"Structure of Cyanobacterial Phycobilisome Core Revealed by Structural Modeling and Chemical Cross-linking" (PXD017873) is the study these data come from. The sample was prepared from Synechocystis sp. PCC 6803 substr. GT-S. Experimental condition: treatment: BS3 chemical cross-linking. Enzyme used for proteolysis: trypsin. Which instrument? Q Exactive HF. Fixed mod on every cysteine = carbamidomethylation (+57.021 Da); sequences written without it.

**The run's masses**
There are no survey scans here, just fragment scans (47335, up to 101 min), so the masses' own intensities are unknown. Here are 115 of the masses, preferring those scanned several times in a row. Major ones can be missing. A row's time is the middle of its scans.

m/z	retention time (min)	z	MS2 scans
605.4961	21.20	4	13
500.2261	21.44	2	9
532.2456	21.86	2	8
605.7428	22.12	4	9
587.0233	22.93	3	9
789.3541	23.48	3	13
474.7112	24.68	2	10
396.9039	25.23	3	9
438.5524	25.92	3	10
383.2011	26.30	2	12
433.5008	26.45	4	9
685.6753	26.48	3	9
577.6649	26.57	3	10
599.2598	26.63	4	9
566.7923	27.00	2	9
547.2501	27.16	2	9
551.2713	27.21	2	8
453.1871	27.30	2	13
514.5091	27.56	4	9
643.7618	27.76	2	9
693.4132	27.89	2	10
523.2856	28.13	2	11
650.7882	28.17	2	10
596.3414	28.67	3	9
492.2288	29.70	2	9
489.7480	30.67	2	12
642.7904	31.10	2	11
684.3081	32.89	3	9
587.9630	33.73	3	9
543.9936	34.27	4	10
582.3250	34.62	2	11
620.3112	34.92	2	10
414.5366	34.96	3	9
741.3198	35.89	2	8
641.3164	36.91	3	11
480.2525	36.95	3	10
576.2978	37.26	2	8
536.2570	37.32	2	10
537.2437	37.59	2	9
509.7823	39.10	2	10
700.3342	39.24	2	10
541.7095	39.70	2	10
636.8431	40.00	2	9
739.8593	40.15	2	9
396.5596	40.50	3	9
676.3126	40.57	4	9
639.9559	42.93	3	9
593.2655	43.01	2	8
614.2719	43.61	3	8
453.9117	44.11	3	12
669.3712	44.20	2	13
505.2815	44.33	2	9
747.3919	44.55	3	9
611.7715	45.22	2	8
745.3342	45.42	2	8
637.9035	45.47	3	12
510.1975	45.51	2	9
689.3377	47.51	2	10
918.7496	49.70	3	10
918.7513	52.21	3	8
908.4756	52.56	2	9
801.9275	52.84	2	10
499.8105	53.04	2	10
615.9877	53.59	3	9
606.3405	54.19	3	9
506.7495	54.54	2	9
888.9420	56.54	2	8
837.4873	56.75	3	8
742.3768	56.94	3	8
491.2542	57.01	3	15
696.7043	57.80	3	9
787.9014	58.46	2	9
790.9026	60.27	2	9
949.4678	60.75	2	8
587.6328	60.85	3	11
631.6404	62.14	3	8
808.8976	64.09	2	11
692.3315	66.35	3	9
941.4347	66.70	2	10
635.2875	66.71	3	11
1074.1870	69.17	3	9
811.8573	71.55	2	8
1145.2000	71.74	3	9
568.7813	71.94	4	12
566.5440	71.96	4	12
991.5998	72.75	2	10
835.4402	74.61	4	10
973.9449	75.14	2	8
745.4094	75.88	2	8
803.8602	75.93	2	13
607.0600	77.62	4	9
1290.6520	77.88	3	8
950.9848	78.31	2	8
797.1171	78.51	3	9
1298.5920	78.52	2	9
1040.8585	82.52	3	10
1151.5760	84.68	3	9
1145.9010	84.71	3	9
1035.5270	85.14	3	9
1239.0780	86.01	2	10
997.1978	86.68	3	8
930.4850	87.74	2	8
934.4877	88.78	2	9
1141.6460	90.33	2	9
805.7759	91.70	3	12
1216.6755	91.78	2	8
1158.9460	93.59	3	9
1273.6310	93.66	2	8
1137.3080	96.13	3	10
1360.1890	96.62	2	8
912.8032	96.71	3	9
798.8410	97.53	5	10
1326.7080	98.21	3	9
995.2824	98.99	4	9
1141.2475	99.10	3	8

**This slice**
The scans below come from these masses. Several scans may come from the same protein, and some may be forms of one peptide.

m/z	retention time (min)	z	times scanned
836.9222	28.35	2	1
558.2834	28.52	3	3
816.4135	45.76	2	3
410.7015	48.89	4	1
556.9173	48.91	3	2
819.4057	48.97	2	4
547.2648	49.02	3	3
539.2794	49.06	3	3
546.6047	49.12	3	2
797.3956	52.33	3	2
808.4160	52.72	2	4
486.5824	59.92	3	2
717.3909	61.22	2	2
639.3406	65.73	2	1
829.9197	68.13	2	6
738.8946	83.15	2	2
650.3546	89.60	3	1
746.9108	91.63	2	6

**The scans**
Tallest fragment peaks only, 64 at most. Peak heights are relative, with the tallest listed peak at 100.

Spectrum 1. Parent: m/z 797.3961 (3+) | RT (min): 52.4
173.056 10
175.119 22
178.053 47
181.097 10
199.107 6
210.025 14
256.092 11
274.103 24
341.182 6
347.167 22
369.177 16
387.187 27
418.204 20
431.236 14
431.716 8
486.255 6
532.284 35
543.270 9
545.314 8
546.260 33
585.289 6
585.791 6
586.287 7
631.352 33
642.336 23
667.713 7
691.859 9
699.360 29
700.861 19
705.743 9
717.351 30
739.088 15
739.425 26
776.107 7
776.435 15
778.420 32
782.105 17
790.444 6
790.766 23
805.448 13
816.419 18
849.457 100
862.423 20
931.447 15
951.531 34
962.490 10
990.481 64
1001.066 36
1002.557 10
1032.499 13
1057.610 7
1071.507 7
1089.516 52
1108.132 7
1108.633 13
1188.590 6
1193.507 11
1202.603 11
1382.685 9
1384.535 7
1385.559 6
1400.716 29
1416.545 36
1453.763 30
Best hit: RMPSAVGYQPTLGTDVGDLQER - almost certain, 99%
Labelled peaks: b(9) 990.481, y(10) 1089.516, y(6) 717.351, b(7) 699.360, internal LGTD 387.187, internal GTD 274.103, b(6) 642.336, y(1) 175.119, b(8) 862.423, y(13)^2 700.861, y(7) 816.419, y(8) 931.447, y(9) 1032.499, y(11) 1202.603, internal GTD-18 256.092, a(9) 962.490, y(13)-18 1382.685, b(5) 543.270, b(8)^2 431.716, y(10)-18 1071.507, b(11)-17^2 586.287, b(7)-18^2 341.182, b(11) 1188.590, b(11)-18^2 585.791, internal PTLGTD 585.289

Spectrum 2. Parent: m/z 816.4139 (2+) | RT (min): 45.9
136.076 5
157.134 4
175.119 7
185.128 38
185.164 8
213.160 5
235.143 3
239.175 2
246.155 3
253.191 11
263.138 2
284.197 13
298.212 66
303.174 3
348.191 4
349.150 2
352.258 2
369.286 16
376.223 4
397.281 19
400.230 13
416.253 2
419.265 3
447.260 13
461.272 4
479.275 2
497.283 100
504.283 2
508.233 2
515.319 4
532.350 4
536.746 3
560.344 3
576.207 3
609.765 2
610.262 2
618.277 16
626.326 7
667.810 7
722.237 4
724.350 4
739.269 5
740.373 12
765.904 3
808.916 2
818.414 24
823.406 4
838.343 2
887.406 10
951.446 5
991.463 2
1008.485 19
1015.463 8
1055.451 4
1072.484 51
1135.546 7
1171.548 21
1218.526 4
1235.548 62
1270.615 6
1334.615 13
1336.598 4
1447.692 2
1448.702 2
Best hit: IALVYGQM[Oxidation]NEPPGAR - almost certain, 99%
Labelled peaks: y(5) 497.283, b(3) 298.212, y(11) 1235.548, y(10) 1072.484, b(2) 185.128, y(11)-64 1171.548, y(10)-64 1008.485, b(4) 397.281, a(4) 369.286, y(11)^2 618.277, internal ALV 284.197, internal ALVY 447.260, y(4) 400.230, y(12) 1334.615, y(7) 740.373, y(8) 887.406, y(9) 1015.463, internal LV-28 185.164, y(12)^2 667.810, y(6) 626.326, y(1) 175.119, b(10) 1135.546, y(12)-64 1270.615, internal LV 213.160, Imm-Y 136.076, y(8)-64 823.406, y(11)-17 1218.526, a(2) 157.134, internal LVY 376.223, a(5) 532.350, y(10)-17 1055.451, y(13)^2 724.350, b(5) 560.344, y(3) 303.174, y(2) 246.155, y(10)^2 536.746, internal VY-28 235.143, internal VY 263.138, y(13)+i 1448.702, y(9)^2 508.233, y(11)-17^2+i 610.262, y(11)-17^2 609.765, y(13) 1447.692, internal YGQ 349.150

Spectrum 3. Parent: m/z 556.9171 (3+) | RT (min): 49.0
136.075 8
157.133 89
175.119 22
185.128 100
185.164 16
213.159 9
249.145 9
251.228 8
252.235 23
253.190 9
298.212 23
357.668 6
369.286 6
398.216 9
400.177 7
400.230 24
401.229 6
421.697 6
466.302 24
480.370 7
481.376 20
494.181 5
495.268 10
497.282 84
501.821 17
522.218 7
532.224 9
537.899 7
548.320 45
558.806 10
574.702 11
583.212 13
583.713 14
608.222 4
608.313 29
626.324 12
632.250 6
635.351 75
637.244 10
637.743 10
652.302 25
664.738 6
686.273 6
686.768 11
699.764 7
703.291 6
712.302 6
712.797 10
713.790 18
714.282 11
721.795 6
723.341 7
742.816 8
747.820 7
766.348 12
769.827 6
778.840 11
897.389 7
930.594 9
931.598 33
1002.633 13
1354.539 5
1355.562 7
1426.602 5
Best hit: IALVYGQMNEPPGAR with an iron(III) ion in place of three protons (+52.911 Da) (unlocalised) - about even, 40%
Labelled peaks: b(2) 185.128, a(2) 157.133, y(5) 497.282, y(4) 400.230, b(3) 298.212, y(1) 175.119, y(5)^2 249.145, y(13)^2 742.816, Imm-Y 136.075, y(12)^2 686.273

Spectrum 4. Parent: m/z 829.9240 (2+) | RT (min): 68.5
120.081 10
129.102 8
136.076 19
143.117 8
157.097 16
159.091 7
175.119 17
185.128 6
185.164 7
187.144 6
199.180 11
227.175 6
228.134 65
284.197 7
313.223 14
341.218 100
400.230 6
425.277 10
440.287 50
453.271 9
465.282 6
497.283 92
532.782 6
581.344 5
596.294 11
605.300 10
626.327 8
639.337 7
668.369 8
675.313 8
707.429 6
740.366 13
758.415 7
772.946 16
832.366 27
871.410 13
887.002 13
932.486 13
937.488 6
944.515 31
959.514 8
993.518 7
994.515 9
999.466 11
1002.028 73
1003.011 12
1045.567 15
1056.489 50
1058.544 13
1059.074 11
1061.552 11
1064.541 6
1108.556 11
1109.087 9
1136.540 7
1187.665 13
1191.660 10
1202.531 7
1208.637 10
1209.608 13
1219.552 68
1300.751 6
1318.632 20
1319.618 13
Compared with scan 2, the neutral mass is about 27.02 Da heavier. Recurring here: scan 2's y(1), y(4), y(5), y(6) and y(7).
Best hit: [Carbamyl]-IALVYGQMNEPPGAR - highly likely, 90%
Labelled peaks: b(3) 341.218, y(5) 497.283, y(11) 1219.552, b(2) 228.134, y(10) 1056.489, b(4) 440.287, y(12) 1318.632, Imm-Y 136.076, y(1) 175.119, b(1) 157.097, a(3) 313.223, y(8) 871.410, y(7) 740.366, y(9) 999.466, a(1) 129.102, y(6) 626.327, internal ALV 284.197, y(11)-17 1202.531, internal AL 185.128, y(4) 400.230

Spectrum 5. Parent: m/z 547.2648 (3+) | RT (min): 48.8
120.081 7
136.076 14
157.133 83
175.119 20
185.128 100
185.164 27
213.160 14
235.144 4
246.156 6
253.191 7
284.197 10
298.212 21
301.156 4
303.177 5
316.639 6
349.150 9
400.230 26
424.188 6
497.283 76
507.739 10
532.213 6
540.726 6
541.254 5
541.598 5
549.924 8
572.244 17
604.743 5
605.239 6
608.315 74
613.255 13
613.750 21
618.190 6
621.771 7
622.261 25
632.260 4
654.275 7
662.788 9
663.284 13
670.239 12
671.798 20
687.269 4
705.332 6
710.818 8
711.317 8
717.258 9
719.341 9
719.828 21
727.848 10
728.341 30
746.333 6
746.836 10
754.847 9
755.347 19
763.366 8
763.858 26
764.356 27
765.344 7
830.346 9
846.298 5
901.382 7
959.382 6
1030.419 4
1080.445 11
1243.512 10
Against scan 2, the neutral mass is about 7.96 Da heavier. Recurring here: that scan's b(2), b(3), y(1), y(2), y(3), y(4) and y(5). Moved by the same mass, divided by the ion's charge: scan 2's y(10) to 1080.445, y(10)^2 to 540.726, y(11) to 1243.512, y(11)^2 to 622.261, y(12)^2 to 671.798.
Best hit: IALVYGQMNEPPGAR + an aluminium ion in place of three protons (+23.958 Da) (site open) - highly likely, 90%
Labelled peaks: b(2) 185.128, a(2) 157.133, y(5) 497.283, y(13)^2 728.341, y(14)^2+i 764.356, internal LV-28 185.164, y(4) 400.230, y(14)^2 763.858, y(11)^2 622.261, y(13)-17^2 719.828, y(11)-17^2 613.750, b(3) 298.212, y(1) 175.119, y(12)^2 671.798, y(14)-17^2 755.347, Imm-Y 136.076, internal LV 213.160, y(11)-18^2 613.255, y(12)-17^2 663.284, y(10) 1080.445, internal ALV 284.197, y(11) 1243.512, internal YGQ 349.150, y(12)-18^2 662.788, y(14)-18^2 754.847, y(10)^2 540.726, y(2) 246.156, y(10)-17^2 532.213, y(6)-18^2 316.639, y(3) 303.177

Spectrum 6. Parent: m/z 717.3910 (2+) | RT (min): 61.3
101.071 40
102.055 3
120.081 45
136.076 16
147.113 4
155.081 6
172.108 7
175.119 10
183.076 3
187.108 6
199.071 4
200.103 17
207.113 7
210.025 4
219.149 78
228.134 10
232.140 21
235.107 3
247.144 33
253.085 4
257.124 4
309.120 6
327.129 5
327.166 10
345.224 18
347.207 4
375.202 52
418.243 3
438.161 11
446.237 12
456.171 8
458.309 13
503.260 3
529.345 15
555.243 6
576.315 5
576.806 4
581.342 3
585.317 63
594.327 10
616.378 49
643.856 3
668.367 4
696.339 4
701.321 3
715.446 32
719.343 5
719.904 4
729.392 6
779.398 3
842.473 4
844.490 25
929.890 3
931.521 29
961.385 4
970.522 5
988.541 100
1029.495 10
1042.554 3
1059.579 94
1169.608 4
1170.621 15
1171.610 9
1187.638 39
Best hit: FVQAGSEVSALLGR - almost certain, 99%
Labelled peaks: y(10) 988.541, y(11) 1059.579, a(2) 219.149, y(12)-18^2 585.317, b(3) 375.202, y(6) 616.378, Imm-F 120.081, Imm-Q 101.071, y(12) 1187.638, b(2) 247.144, y(7) 715.446, y(9) 931.521, y(8) 844.490, y(2) 232.140, y(3) 345.224, internal QA 200.103, y(12)-17 1170.621, y(5) 529.345, y(4) 458.309, b(4) 446.237, y(1) 175.119, y(12)^2 594.327, internal VQ 228.134, internal QA-28 172.108, internal VS 187.108, y(10)-18 970.522, a(3) 347.207, internal QAG 257.124, y(13)^2 643.856, a(4) 418.243, b(7)-18 701.321, Imm-E 102.055, b(5) 503.260, y(11)-17 1042.554

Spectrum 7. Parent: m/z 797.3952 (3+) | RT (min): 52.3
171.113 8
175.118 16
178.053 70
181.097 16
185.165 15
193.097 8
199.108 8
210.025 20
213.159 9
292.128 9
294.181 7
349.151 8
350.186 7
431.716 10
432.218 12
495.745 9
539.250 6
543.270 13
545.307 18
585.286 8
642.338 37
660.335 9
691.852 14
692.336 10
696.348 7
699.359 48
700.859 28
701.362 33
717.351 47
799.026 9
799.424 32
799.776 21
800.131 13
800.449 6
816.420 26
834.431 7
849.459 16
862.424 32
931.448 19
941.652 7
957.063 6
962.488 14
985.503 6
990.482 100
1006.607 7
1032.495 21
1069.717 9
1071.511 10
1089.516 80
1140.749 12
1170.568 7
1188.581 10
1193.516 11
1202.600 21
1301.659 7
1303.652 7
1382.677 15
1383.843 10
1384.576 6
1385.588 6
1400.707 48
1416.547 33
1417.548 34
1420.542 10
Same precursor as scan 1 and at about the same time. Shared peaks include scan 1's y(1), y(6), y(7), y(8), y(9), y(10), y(11) and y(13)^2.
Best hit: RMPSAVGYQPTLGTDVGDLQER - almost certain, 99%
Labelled peaks: b(9) 990.482, y(10) 1089.516, b(7) 699.359, y(13) 1400.707, y(6) 717.351, b(6) 642.338, y(13)^2+i 701.362, b(8) 862.424, y(13)^2 700.859, y(7) 816.420, y(11) 1202.600, y(9) 1032.495, y(8) 931.448, y(4) 545.307, internal PT-18 181.097, y(1) 175.118, a(9) 962.488, y(13)-18^2 691.852, b(5) 543.270, y(3) 432.218, b(8)^2 431.716, y(13)-17^2 692.336, b(11) 1188.581, y(10)-18 1071.511, y(5) 660.335, b(9)^2 495.745, internal YQ 292.128, internal PTLGTD 585.286, internal PT 199.108, internal AV 171.113, internal GYQ 349.151, y(12) 1303.652, a(8) 834.431, b(12) 1301.659, b(7)^2 350.186, b(11)-18 1170.568

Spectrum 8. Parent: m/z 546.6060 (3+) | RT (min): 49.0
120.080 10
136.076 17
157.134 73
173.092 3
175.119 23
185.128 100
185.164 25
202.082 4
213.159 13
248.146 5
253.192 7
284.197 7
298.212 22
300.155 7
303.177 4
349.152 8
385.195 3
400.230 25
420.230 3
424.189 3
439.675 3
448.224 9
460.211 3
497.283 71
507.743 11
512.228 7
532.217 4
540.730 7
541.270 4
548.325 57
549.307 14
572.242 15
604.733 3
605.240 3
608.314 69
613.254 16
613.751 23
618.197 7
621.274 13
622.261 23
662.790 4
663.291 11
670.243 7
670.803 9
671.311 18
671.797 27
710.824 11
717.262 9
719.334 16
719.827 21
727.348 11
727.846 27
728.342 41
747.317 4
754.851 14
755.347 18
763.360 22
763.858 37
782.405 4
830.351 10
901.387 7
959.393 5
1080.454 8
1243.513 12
Relative to scan 5, this peptide measures about 1.98 Da lighter. Recurring here: scan 5's b(2), b(3), y(1), y(3), y(4) and y(5). Moved by the same mass, divided by the ion's charge: that scan's y(11)^2 to 621.274, y(12)^2 to 670.803, y(13)^2 to 727.348.
Best hit: IALVYGQMNEPPGAR and a sodium ion in place of a proton (+21.982 Da), position not fixed by the fragments - highly likely, 90%
Labelled peaks: b(2) 185.128, a(2) 157.134, y(5) 497.283, y(4) 400.230, y(1) 175.119, b(3) 298.212, Imm-Y 136.076, y(11)^2 621.274, y(13)^2 727.348, y(12)^2 670.803, internal YGQ 349.152, internal ALV 284.197, y(3) 303.177

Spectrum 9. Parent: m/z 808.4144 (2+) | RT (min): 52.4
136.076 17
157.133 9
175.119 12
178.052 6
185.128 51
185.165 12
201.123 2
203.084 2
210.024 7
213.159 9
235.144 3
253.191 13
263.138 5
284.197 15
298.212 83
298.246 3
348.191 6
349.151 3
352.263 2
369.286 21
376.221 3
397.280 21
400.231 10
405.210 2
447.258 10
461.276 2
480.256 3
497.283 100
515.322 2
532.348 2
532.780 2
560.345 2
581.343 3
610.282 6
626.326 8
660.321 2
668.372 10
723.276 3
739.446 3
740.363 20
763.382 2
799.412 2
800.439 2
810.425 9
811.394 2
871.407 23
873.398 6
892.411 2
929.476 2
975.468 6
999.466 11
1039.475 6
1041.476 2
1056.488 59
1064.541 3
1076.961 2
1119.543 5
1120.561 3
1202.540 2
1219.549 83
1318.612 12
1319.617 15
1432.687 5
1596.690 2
Relative to scan 2, this peptide measures about 16.00 Da lighter. Recurring here: that scan's b(3), b(4), b(5), y(1), y(4), y(5), y(6) and y(7). Moved by the same mass: scan 2's b(10) to 1119.543, y(8) to 871.407, y(9) to 999.466, y(10) to 1056.488, y(11) to 1219.549.
Best hit: IALVYGQMNEPPGAR - almost certain, 99%
Labelled peaks: y(5) 497.283, b(3) 298.212, y(11) 1219.549, y(10) 1056.488, b(2) 185.128, y(8) 871.407, a(4) 369.286, b(4) 397.280, y(7) 740.363, Imm-Y 136.076, y(12)+i 1319.617, internal ALV 284.197, y(1) 175.119, y(12) 1318.612, internal LV-28 185.165, y(9) 999.466, internal ALVY 447.258, y(4) 400.231, a(2) 157.133, internal LV 213.159, y(6) 626.326, y(11)^2 610.282, b(10) 1119.543, internal VY 263.138, internal VY-28 235.144, internal YGQ 349.151, internal LVY 376.221, y(5)-17 480.256, b(5) 560.345, a(5) 532.348, p-18^2 799.412

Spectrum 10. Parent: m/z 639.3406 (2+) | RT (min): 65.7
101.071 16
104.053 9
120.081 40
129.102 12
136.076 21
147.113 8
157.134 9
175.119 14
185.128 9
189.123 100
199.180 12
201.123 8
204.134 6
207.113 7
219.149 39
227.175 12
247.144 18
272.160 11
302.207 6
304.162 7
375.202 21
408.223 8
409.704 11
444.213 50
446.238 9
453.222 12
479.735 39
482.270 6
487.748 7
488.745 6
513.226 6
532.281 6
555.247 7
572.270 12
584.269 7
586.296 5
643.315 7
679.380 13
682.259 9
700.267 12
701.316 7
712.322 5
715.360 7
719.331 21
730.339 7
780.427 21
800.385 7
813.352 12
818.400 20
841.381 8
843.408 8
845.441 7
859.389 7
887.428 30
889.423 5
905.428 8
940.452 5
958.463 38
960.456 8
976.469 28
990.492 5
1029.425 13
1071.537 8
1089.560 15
Relative to scan 6, the neutral mass is about 156.10 Da lighter. Recurring here: that scan's b(2), b(3) and b(4). Moved by the same mass: scan 6's y(3) to 189.123 (y(2) here), y(4) to 302.207 (y(3) here).
Best hit: FVQAGSEVSALLG - almost certain, 99%
Labelled peaks: y(2) 189.123, Imm-F 120.081, a(2) 219.149, b(10)-18 958.463, b(9)-18 887.428, b(10) 976.469, b(3) 375.202, b(7) 719.331, b(8) 818.400, b(2) 247.144, Imm-Q 101.071, b(11) 1089.560, internal LL 227.175, internal LL-28 199.180, internal SAL 272.160, b(4) 446.238, internal AL-28 157.134, internal AL 185.128, b(9) 905.428, b(11)-18 1071.537, b(8)-18 800.385, b(7)-18 701.316, y(3) 302.207

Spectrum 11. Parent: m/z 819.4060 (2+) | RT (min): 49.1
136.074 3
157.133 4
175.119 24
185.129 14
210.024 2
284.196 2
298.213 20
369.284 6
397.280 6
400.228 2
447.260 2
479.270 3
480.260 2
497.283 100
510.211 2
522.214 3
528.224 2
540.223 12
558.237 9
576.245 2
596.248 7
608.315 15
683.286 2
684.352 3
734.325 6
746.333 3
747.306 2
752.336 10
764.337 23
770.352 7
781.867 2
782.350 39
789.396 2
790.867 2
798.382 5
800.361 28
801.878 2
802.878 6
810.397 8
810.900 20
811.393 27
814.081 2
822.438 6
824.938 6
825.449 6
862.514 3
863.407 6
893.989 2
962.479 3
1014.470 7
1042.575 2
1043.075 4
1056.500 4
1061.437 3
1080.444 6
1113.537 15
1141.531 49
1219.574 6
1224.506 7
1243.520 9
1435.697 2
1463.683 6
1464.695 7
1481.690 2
Best hit: IALVYGQMNEPPGAR with a sodium ion in place of a proton (+21.982 Da); the site is not settled - about even, 40%
Labelled peaks: y(5) 497.283, b(10) 1141.531, y(1) 175.119, b(3) 298.213, p-17^2 810.900, a(10) 1113.537, b(2) 185.129, p-18^2 810.397, b(14)+i 1464.695, y(11)-17 1224.506, b(14) 1463.683, a(4) 369.284, b(4) 397.280, a(2) 157.133, Imm-Y 136.074, y(10)-17 1061.437, y(5)-17 480.260, internal ALV 284.196, a(14) 1435.697, internal ALVY 447.260, y(4) 400.228

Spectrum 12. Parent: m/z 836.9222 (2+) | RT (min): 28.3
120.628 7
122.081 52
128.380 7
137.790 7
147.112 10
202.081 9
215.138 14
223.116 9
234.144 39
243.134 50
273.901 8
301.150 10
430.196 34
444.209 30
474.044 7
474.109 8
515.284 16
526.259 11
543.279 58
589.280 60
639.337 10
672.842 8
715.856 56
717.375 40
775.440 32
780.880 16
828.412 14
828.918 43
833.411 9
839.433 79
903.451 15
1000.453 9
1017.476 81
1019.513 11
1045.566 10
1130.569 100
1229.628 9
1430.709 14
Best hit: IESNVINADKPEESK - almost certain, 99%
Labelled peaks: y(10) 1130.569, y(9) 1017.476, y(5) 589.280, b(5) 543.279, y(13)^2 715.856, b(2) 243.134, y(6) 717.375, y(2) 234.144, b(4) 444.209, a(5) 515.284, y(8) 903.451, a(2) 215.138, p-17^2 828.412, y(13) 1430.709, b(6)-17 639.337, y(1) 147.112, internal SNV 301.150, y(11) 1229.628, internal SN 202.081, y(9)-17 1000.453

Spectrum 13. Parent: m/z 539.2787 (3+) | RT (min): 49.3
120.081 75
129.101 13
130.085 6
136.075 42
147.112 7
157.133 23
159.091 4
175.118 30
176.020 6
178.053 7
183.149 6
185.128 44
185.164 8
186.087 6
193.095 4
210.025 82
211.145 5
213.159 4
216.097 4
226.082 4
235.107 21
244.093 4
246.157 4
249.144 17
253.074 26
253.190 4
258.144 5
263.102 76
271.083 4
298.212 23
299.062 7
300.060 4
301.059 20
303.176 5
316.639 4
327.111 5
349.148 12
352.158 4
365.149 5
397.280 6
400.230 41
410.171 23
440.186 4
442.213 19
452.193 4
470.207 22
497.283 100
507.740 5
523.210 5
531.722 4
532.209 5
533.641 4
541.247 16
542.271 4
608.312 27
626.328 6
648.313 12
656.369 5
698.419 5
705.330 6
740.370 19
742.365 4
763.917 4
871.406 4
Same neutral mass as scan 9, in a different charge state, but 3 min earlier. Recurring here: that scan's b(3), b(4), y(1), y(4), y(5), y(6), y(7) and y(8).
Best hit: IALVYGQMNEPPGAR - almost certain, 99%
Labelled peaks: y(5) 497.283, b(2) 185.128, Imm-Y 136.075, y(4) 400.230, y(1) 175.118, y(6)-18 608.312, b(3) 298.212, a(2) 157.133, y(7) 740.370, y(5)^2 249.144, internal YGQ 349.148, y(6) 626.328, b(4) 397.280, y(3) 303.176, y(8) 871.406, y(2) 246.157

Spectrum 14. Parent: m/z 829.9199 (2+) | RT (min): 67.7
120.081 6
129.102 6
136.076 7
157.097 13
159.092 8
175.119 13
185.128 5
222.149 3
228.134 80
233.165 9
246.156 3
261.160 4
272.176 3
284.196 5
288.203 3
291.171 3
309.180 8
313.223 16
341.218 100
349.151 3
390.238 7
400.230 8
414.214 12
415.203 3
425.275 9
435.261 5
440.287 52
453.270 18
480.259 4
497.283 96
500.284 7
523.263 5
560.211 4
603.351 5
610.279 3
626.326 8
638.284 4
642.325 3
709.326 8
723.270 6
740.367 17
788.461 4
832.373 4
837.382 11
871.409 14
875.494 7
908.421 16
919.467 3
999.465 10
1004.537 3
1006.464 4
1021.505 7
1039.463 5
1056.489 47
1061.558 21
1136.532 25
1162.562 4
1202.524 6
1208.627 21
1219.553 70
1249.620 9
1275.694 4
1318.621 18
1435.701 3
The same precursor as scan 4. Recurring here: scan 4's y(5), y(6), y(7), y(8), y(9), y(10), y(11) and y(12).
Best hit: [Carbamyl]-IALVYGQMNEPPGAR - highly likely, 90%
Labelled peaks: b(3) 341.218, y(5) 497.283, b(2) 228.134, y(11) 1219.553, b(4) 440.287, y(10) 1056.489, y(12) 1318.621, y(7) 740.367, a(3) 313.223, y(8) 871.409, y(1) 175.119, b(1) 157.097, y(9) 999.465, y(6) 626.326, y(4) 400.230, Imm-Y 136.076, a(1) 129.102, y(11)-17 1202.524, b(5) 603.351, internal AL 185.128, y(10)-17 1039.463, internal ALV 284.196, y(5)-17 480.259, b(10) 1162.562, internal YGQ 349.151, y(2) 246.156, b(8) 919.467, y(11)^2 610.279

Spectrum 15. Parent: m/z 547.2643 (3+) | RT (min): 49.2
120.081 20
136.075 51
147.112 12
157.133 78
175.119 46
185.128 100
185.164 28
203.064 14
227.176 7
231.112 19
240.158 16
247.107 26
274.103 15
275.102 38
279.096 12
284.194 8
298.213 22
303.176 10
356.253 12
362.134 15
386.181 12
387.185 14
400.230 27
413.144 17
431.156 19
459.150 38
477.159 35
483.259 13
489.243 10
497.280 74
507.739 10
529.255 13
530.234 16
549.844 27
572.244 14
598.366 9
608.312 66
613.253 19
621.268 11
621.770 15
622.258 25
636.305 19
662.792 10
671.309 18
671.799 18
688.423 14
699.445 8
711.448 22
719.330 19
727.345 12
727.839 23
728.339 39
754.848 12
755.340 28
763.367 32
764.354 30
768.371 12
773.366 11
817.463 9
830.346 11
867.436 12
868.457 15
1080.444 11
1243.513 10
Same precursor as scan 5 and at about the same time. Shared peaks include that scan's y(3), y(4), y(5), y(10), y(11), y(11)^2, y(12)^2 and y(13)^2.
Best hit: IALVYGQMNEPPGAR, carrying an aluminium ion in place of three protons (+23.958 Da) at an undetermined site - highly likely, 90%
Labelled peaks: b(2) 185.128, a(2) 157.133, y(5) 497.280, Imm-Y 136.075, y(1) 175.119, y(13)^2 728.339, y(14)-17^2 755.340, y(4) 400.230, y(11)^2 622.258, b(3) 298.213, y(13)-18^2 719.330, y(11)-18^2 613.253, y(12)^2 671.799, y(14)-18^2 754.848, y(10) 1080.444, y(3) 303.176, y(11) 1243.513, y(12)-18^2 662.792

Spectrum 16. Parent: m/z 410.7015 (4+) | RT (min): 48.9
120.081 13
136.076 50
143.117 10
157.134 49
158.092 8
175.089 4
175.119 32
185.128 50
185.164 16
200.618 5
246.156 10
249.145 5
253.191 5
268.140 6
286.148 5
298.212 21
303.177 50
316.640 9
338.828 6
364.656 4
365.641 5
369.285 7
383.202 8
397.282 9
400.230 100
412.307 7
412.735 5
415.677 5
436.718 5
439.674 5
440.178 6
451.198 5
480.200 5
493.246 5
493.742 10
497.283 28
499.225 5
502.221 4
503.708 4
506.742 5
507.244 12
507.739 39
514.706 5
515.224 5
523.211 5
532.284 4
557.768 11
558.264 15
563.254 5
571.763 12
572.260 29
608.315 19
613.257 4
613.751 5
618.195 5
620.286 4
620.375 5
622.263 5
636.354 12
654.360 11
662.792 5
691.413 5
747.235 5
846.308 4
Same neutral mass as scan 5, at another charge and at about the same time. Recurring here: that scan's b(2), b(3), y(1), y(2), y(3), y(4), y(5) and y(11)^2.
Best hit: IALVYGQMNEPPGAR with an aluminium ion in place of three protons (+23.958 Da) (unlocalised) - highly likely, 90%
Labelled peaks: y(4) 400.230, b(2) 185.128, y(3) 303.177, Imm-Y 136.076, a(2) 157.134, y(1) 175.119, y(5) 497.283, b(3) 298.212, y(2) 246.156, y(6)-18^2 316.640, b(4) 397.282, y(4)-17 383.202, y(1)-17 158.092, a(4) 369.285, y(8)-17^2+i 440.178, y(5)^2 249.145, y(11)-17^2 613.751, y(3)-17 286.148, y(8)-17^2 439.674, y(11)^2 622.263, y(4)^2 200.618, y(12)-18^2 662.792, y(11)-18^2 613.257, y(9)-17^2 503.708

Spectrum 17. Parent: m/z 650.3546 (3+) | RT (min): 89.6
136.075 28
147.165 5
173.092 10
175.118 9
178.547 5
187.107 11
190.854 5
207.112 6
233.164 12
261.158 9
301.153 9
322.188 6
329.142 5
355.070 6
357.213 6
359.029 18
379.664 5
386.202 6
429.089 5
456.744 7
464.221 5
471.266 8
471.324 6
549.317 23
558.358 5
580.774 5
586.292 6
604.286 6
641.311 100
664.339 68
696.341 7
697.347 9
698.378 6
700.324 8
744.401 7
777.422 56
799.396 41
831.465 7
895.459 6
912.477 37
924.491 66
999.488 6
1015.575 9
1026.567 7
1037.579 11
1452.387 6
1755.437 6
Best hit: DVNKQDVLLFIDNIFR - almost certain, 99%
Labelled peaks: y(5) 664.339, y(7) 924.491, y(6) 777.422, b(7) 799.396, b(8) 912.477, y(4) 549.317, internal LF-28 233.164, y(8) 1037.579, a(2) 187.107, a(3) 301.153, y(1) 175.118, internal LF 261.158, b(6) 700.324, b(8)^2 456.744, b(8)-17 895.459, y(2) 322.188, b(3) 329.142

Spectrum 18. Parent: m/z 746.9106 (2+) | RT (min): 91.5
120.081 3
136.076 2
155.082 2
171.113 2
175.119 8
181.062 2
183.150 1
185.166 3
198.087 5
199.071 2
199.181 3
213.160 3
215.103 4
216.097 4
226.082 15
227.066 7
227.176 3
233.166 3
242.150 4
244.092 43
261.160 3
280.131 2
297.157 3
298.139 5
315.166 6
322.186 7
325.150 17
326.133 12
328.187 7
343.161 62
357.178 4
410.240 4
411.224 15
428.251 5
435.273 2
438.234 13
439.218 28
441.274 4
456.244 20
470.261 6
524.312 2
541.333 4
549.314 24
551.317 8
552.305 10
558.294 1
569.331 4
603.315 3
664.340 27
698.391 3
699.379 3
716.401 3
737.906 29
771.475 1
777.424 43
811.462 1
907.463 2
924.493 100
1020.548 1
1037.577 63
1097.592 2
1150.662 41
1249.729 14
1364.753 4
Compared with scan 17, the neutral mass is about 456.24 Da lighter. Recurring here: that scan's y(1), y(2), y(4), y(5), y(6), y(7) and y(8). Moved by the same mass: that scan's b(6) to 244.092 (b(2) here), b(7) to 343.161 (b(3) here), b(8) to 456.244 (b(4) here).
Best hit: QDVLLFIDNIFR - almost certain, 99%
Labelled peaks: y(7) 924.493, y(8) 1037.577, b(3) 343.161, y(6) 777.424, b(2) 244.092, y(9) 1150.662, p-18^2 737.906, b(4)-17 439.218, y(5) 664.340, y(4) 549.314, b(4) 456.244, b(3)-18 325.150, b(2)-18 226.082, y(10) 1249.729, b(4)-18 438.234, b(3)-17 326.133, b(5)-17 552.305, b(5)-18 551.317, y(1) 175.119, b(2)-17 227.066, internal DVL 328.187, y(2) 322.186, a(3) 315.166, a(4) 428.251, b(5) 569.331, a(2) 216.097, internal DV 215.103, a(5) 541.333, internal DVLL 441.274, y(11) 1364.753, internal VL-28 185.166, internal VL 213.160, b(6) 716.401, internal LF 261.160, internal LF-28 233.166, internal LL 227.176, Imm-F 120.081, internal LL-28 199.181, b(6)-18 698.391, y(7)-17 907.463, y(3) 435.273, y(8)-17 1020.548

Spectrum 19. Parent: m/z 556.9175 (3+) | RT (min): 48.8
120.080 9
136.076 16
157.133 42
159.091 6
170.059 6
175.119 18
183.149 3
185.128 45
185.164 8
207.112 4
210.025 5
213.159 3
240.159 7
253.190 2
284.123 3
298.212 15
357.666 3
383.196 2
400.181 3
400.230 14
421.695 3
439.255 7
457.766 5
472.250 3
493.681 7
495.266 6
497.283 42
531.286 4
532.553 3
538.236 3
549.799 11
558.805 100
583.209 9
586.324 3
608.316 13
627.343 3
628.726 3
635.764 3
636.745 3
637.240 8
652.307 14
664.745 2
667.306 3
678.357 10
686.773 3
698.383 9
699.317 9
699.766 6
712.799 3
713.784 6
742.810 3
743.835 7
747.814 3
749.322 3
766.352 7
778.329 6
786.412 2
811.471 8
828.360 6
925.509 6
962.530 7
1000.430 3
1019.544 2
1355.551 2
Relative to scan 13, this peptide measures about 52.92 Da heavier. Shared peaks include scan 13's b(2), b(3), y(1), y(4) and y(5).
Best hit: IALVYGQMNEPPGAR plus an iron(III) ion in place of three protons (+52.911 Da), site not determined - highly likely, 90%
Labelled peaks: b(2) 185.128, a(2) 157.133, y(5) 497.283, y(1) 175.119, Imm-Y 136.076, b(3) 298.212, y(4) 400.230, y(14)^2 778.329, y(13)^2 742.810

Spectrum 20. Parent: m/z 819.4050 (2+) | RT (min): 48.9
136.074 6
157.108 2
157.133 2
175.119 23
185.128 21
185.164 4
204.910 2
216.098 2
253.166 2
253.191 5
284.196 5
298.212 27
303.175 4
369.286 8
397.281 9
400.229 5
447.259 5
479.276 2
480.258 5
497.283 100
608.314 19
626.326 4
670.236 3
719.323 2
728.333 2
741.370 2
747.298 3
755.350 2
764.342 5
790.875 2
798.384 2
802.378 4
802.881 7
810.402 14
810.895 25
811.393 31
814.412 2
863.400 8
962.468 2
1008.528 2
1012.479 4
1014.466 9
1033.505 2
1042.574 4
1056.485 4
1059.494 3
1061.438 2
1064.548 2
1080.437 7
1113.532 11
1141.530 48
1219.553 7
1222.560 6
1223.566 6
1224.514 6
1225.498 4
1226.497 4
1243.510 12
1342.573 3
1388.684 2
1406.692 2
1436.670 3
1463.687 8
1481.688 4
The same neutral mass and time as scan 8, whose b(2), b(3), y(3), y(4) and y(5) are here too. So it is probably the same peptide, though this scan can't settle it alone.
Best hit: none found

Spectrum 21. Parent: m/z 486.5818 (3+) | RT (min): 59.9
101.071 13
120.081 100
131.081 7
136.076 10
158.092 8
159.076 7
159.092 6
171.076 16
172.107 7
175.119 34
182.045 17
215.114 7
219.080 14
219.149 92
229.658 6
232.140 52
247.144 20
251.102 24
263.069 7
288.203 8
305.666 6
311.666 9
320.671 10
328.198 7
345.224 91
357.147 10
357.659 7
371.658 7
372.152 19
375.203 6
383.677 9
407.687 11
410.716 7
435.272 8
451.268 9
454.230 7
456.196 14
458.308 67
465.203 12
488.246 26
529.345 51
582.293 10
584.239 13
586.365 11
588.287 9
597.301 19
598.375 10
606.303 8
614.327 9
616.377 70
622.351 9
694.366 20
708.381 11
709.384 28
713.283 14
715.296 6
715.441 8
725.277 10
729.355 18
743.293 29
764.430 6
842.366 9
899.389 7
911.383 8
Relative to scan 6, this peptide measures about 23.96 Da heavier. Shared peaks include that scan's b(3), y(1), y(2), y(3), y(4), y(5), y(6) and y(7). Moved by the same mass, divided by the ion's charge: that scan's y(12)^2 to 606.303.
Best hit: FVQAGSEVSALLGR with an aluminium ion in place of three protons (+23.958 Da); the site is not settled - highly likely, 90%
Labelled peaks: Imm-F 120.081, a(2) 219.149, y(3) 345.224, y(6) 616.377, y(4) 458.308, y(2) 232.140, y(5) 529.345, y(1) 175.119, b(7) 743.293, b(2) 247.144, y(12)-18^2 597.301, Imm-Q 101.071, b(7)-18 725.277, b(8) 842.366, y(12)^2 606.303, b(9)-18 911.383, y(7) 715.441, y(1)-17 158.092, internal SA-28 131.081, y(2)-17 215.114, y(3)-17 328.198, internal SA 159.076, a(7) 715.296, y(4)^2 229.658, b(3) 375.203

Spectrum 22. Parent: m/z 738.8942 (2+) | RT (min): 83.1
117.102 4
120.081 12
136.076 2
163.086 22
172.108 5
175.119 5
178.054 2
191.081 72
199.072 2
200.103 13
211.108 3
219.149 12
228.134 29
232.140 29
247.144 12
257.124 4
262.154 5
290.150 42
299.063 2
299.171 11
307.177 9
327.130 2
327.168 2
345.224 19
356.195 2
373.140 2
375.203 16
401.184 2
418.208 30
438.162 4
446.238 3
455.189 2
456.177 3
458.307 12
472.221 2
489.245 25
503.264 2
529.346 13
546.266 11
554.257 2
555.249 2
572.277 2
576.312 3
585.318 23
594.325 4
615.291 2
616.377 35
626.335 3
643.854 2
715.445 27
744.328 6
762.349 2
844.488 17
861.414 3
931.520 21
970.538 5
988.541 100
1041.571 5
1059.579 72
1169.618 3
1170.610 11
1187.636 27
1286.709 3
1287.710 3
Compared with scan 6, this peptide measures about 43.01 Da heavier. Recurring here: that scan's y(7), y(8), y(9), y(10), y(11), y(12), y(12)^2 and y(13)^2. Shifted by that mass: that scan's b(2) to 290.150, b(3) to 418.208, b(4) to 489.245, b(5) to 546.266.
Best hit: [Carbamyl]-FVQAGSEVSALLGR - more likely than not, 80%
Labelled peaks: y(10) 988.541, b(1) 191.081, y(11) 1059.579, b(2) 290.150, y(6) 616.377, b(3) 418.208, internal VQ 228.134, y(2) 232.140, y(7) 715.445, y(12) 1187.636, b(4) 489.245, y(12)-18^2 585.318, a(1) 163.086, y(9) 931.520, y(3) 345.224, y(8) 844.488, internal QA 200.103, y(5) 529.346, y(4) 458.307, Imm-F 120.081, b(5) 546.266, internal VQA 299.171, y(12)-17 1170.610, b(7)-18 744.328, y(1) 175.119, a(2) 262.154, y(10)-18 970.538, y(11)-18 1041.571, internal QA-28 172.108, internal QAG 257.124, y(12)^2 594.325, b(8) 861.414, y(13)+i 1287.710, y(13) 1286.709, y(12)-18 1169.618, internal VQAG 356.195, b(3)-17 401.184, b(6)-18 615.291, b(4)-17 472.221, y(13)^2 643.854

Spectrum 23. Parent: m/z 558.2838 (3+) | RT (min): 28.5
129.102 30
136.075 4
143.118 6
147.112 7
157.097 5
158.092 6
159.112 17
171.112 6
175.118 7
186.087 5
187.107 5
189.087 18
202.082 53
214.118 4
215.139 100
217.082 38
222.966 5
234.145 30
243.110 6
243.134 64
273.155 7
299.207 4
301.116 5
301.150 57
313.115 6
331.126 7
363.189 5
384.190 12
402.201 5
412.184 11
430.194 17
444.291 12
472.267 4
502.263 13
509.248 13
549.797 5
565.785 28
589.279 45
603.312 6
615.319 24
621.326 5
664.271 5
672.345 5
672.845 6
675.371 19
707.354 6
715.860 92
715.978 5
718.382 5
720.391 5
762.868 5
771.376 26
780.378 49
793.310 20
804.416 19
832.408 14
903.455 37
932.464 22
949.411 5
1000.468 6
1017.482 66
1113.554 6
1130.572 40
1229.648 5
The same neutral mass as scan 12, at another charge and at about the same time. The peaks in common include that scan's y(1), y(2), y(5), y(8), y(9), y(10), y(11) and y(13)^2.
Best hit: IESNVINADKPEESK - almost certain, 99%
Labelled peaks: a(2) 215.139, y(13)^2 715.860, y(9) 1017.482, b(2) 243.134, internal SNV 301.150, internal SN 202.082, y(14)^2 780.378, y(5) 589.279, y(10) 1130.572, internal ES 217.082, y(8) 903.455, y(2) 234.145, y(1)-18 129.102, y(10)^2 565.785, y(14)-18^2 771.376, y(11)^2 615.319, internal ES-28 189.087, internal ESNV 430.194, y(7) 832.408, y(9)^2 509.248, internal ESN 331.126, y(1) 147.112, y(9)-17 1000.468, internal ESN-18 313.115, y(12)^2+i 672.845, y(13)-17^2 707.354, y(10)-17 1113.554, internal NA-28 158.092, internal NA 186.087, internal NAD 301.116, y(12)^2 672.345, y(11) 1229.648, y(3) 363.189, internal NV 214.118

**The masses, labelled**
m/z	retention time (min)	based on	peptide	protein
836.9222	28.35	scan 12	IESNVINADKPEESK	atpD
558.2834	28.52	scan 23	IESNVINADKPEESK	atpD
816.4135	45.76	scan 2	IALVYGQM[Oxidation]NEPPGAR	atpD
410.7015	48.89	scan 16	IALVYGQMNEPPGAR with an aluminium ion in place of three protons (+23.958 Da) (unlocalised)	atpD
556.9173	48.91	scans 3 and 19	IALVYGQMNEPPGAR and an iron(III) ion in place of three protons (+52.911 Da), position not fixed by the fragments	atpD
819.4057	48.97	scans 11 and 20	IALVYGQMNEPPGAR with a sodium ion in place of a proton (+21.982 Da) (unlocalised) (only a guess)	atpD, if the peptide is right
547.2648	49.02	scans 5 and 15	IALVYGQMNEPPGAR plus an aluminium ion in place of three protons (+23.958 Da), site not determined	atpD
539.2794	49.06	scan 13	IALVYGQMNEPPGAR	atpD
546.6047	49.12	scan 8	IALVYGQMNEPPGAR, carrying a sodium ion in place of a proton (+21.982 Da) at an undetermined site	atpD
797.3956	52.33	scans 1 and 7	RMPSAVGYQPTLGTDVGDLQER	atpD
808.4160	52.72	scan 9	IALVYGQMNEPPGAR	atpD
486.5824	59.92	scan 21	FVQAGSEVSALLGR and an aluminium ion in place of three protons (+23.958 Da), position not fixed by the fragments	atpD
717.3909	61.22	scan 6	FVQAGSEVSALLGR	atpD
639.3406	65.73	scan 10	FVQAGSEVSALLG	atpD
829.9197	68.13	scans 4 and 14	[Carbamyl]-IALVYGQMNEPPGAR	atpD
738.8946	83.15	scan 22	[Carbamyl]-FVQAGSEVSALLGR (uncertain)	atpD, if the peptide is right
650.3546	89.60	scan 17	DVNKQDVLLFIDNIFR	atpD
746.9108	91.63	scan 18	QDVLLFIDNIFR	atpD

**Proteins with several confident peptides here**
- Scans 1, 2, 4, 5, 6, 7, 8, 9, 10, 12, 13, 14, 15, 16, 17, 18, 19, 21 and 23: 7 peptides of ATP synthase subunit beta (atpD, P26527). These scans cover residues 207-236 and 252-302 of its 483 residues. Scans 3, 11 and 22 may belong here too.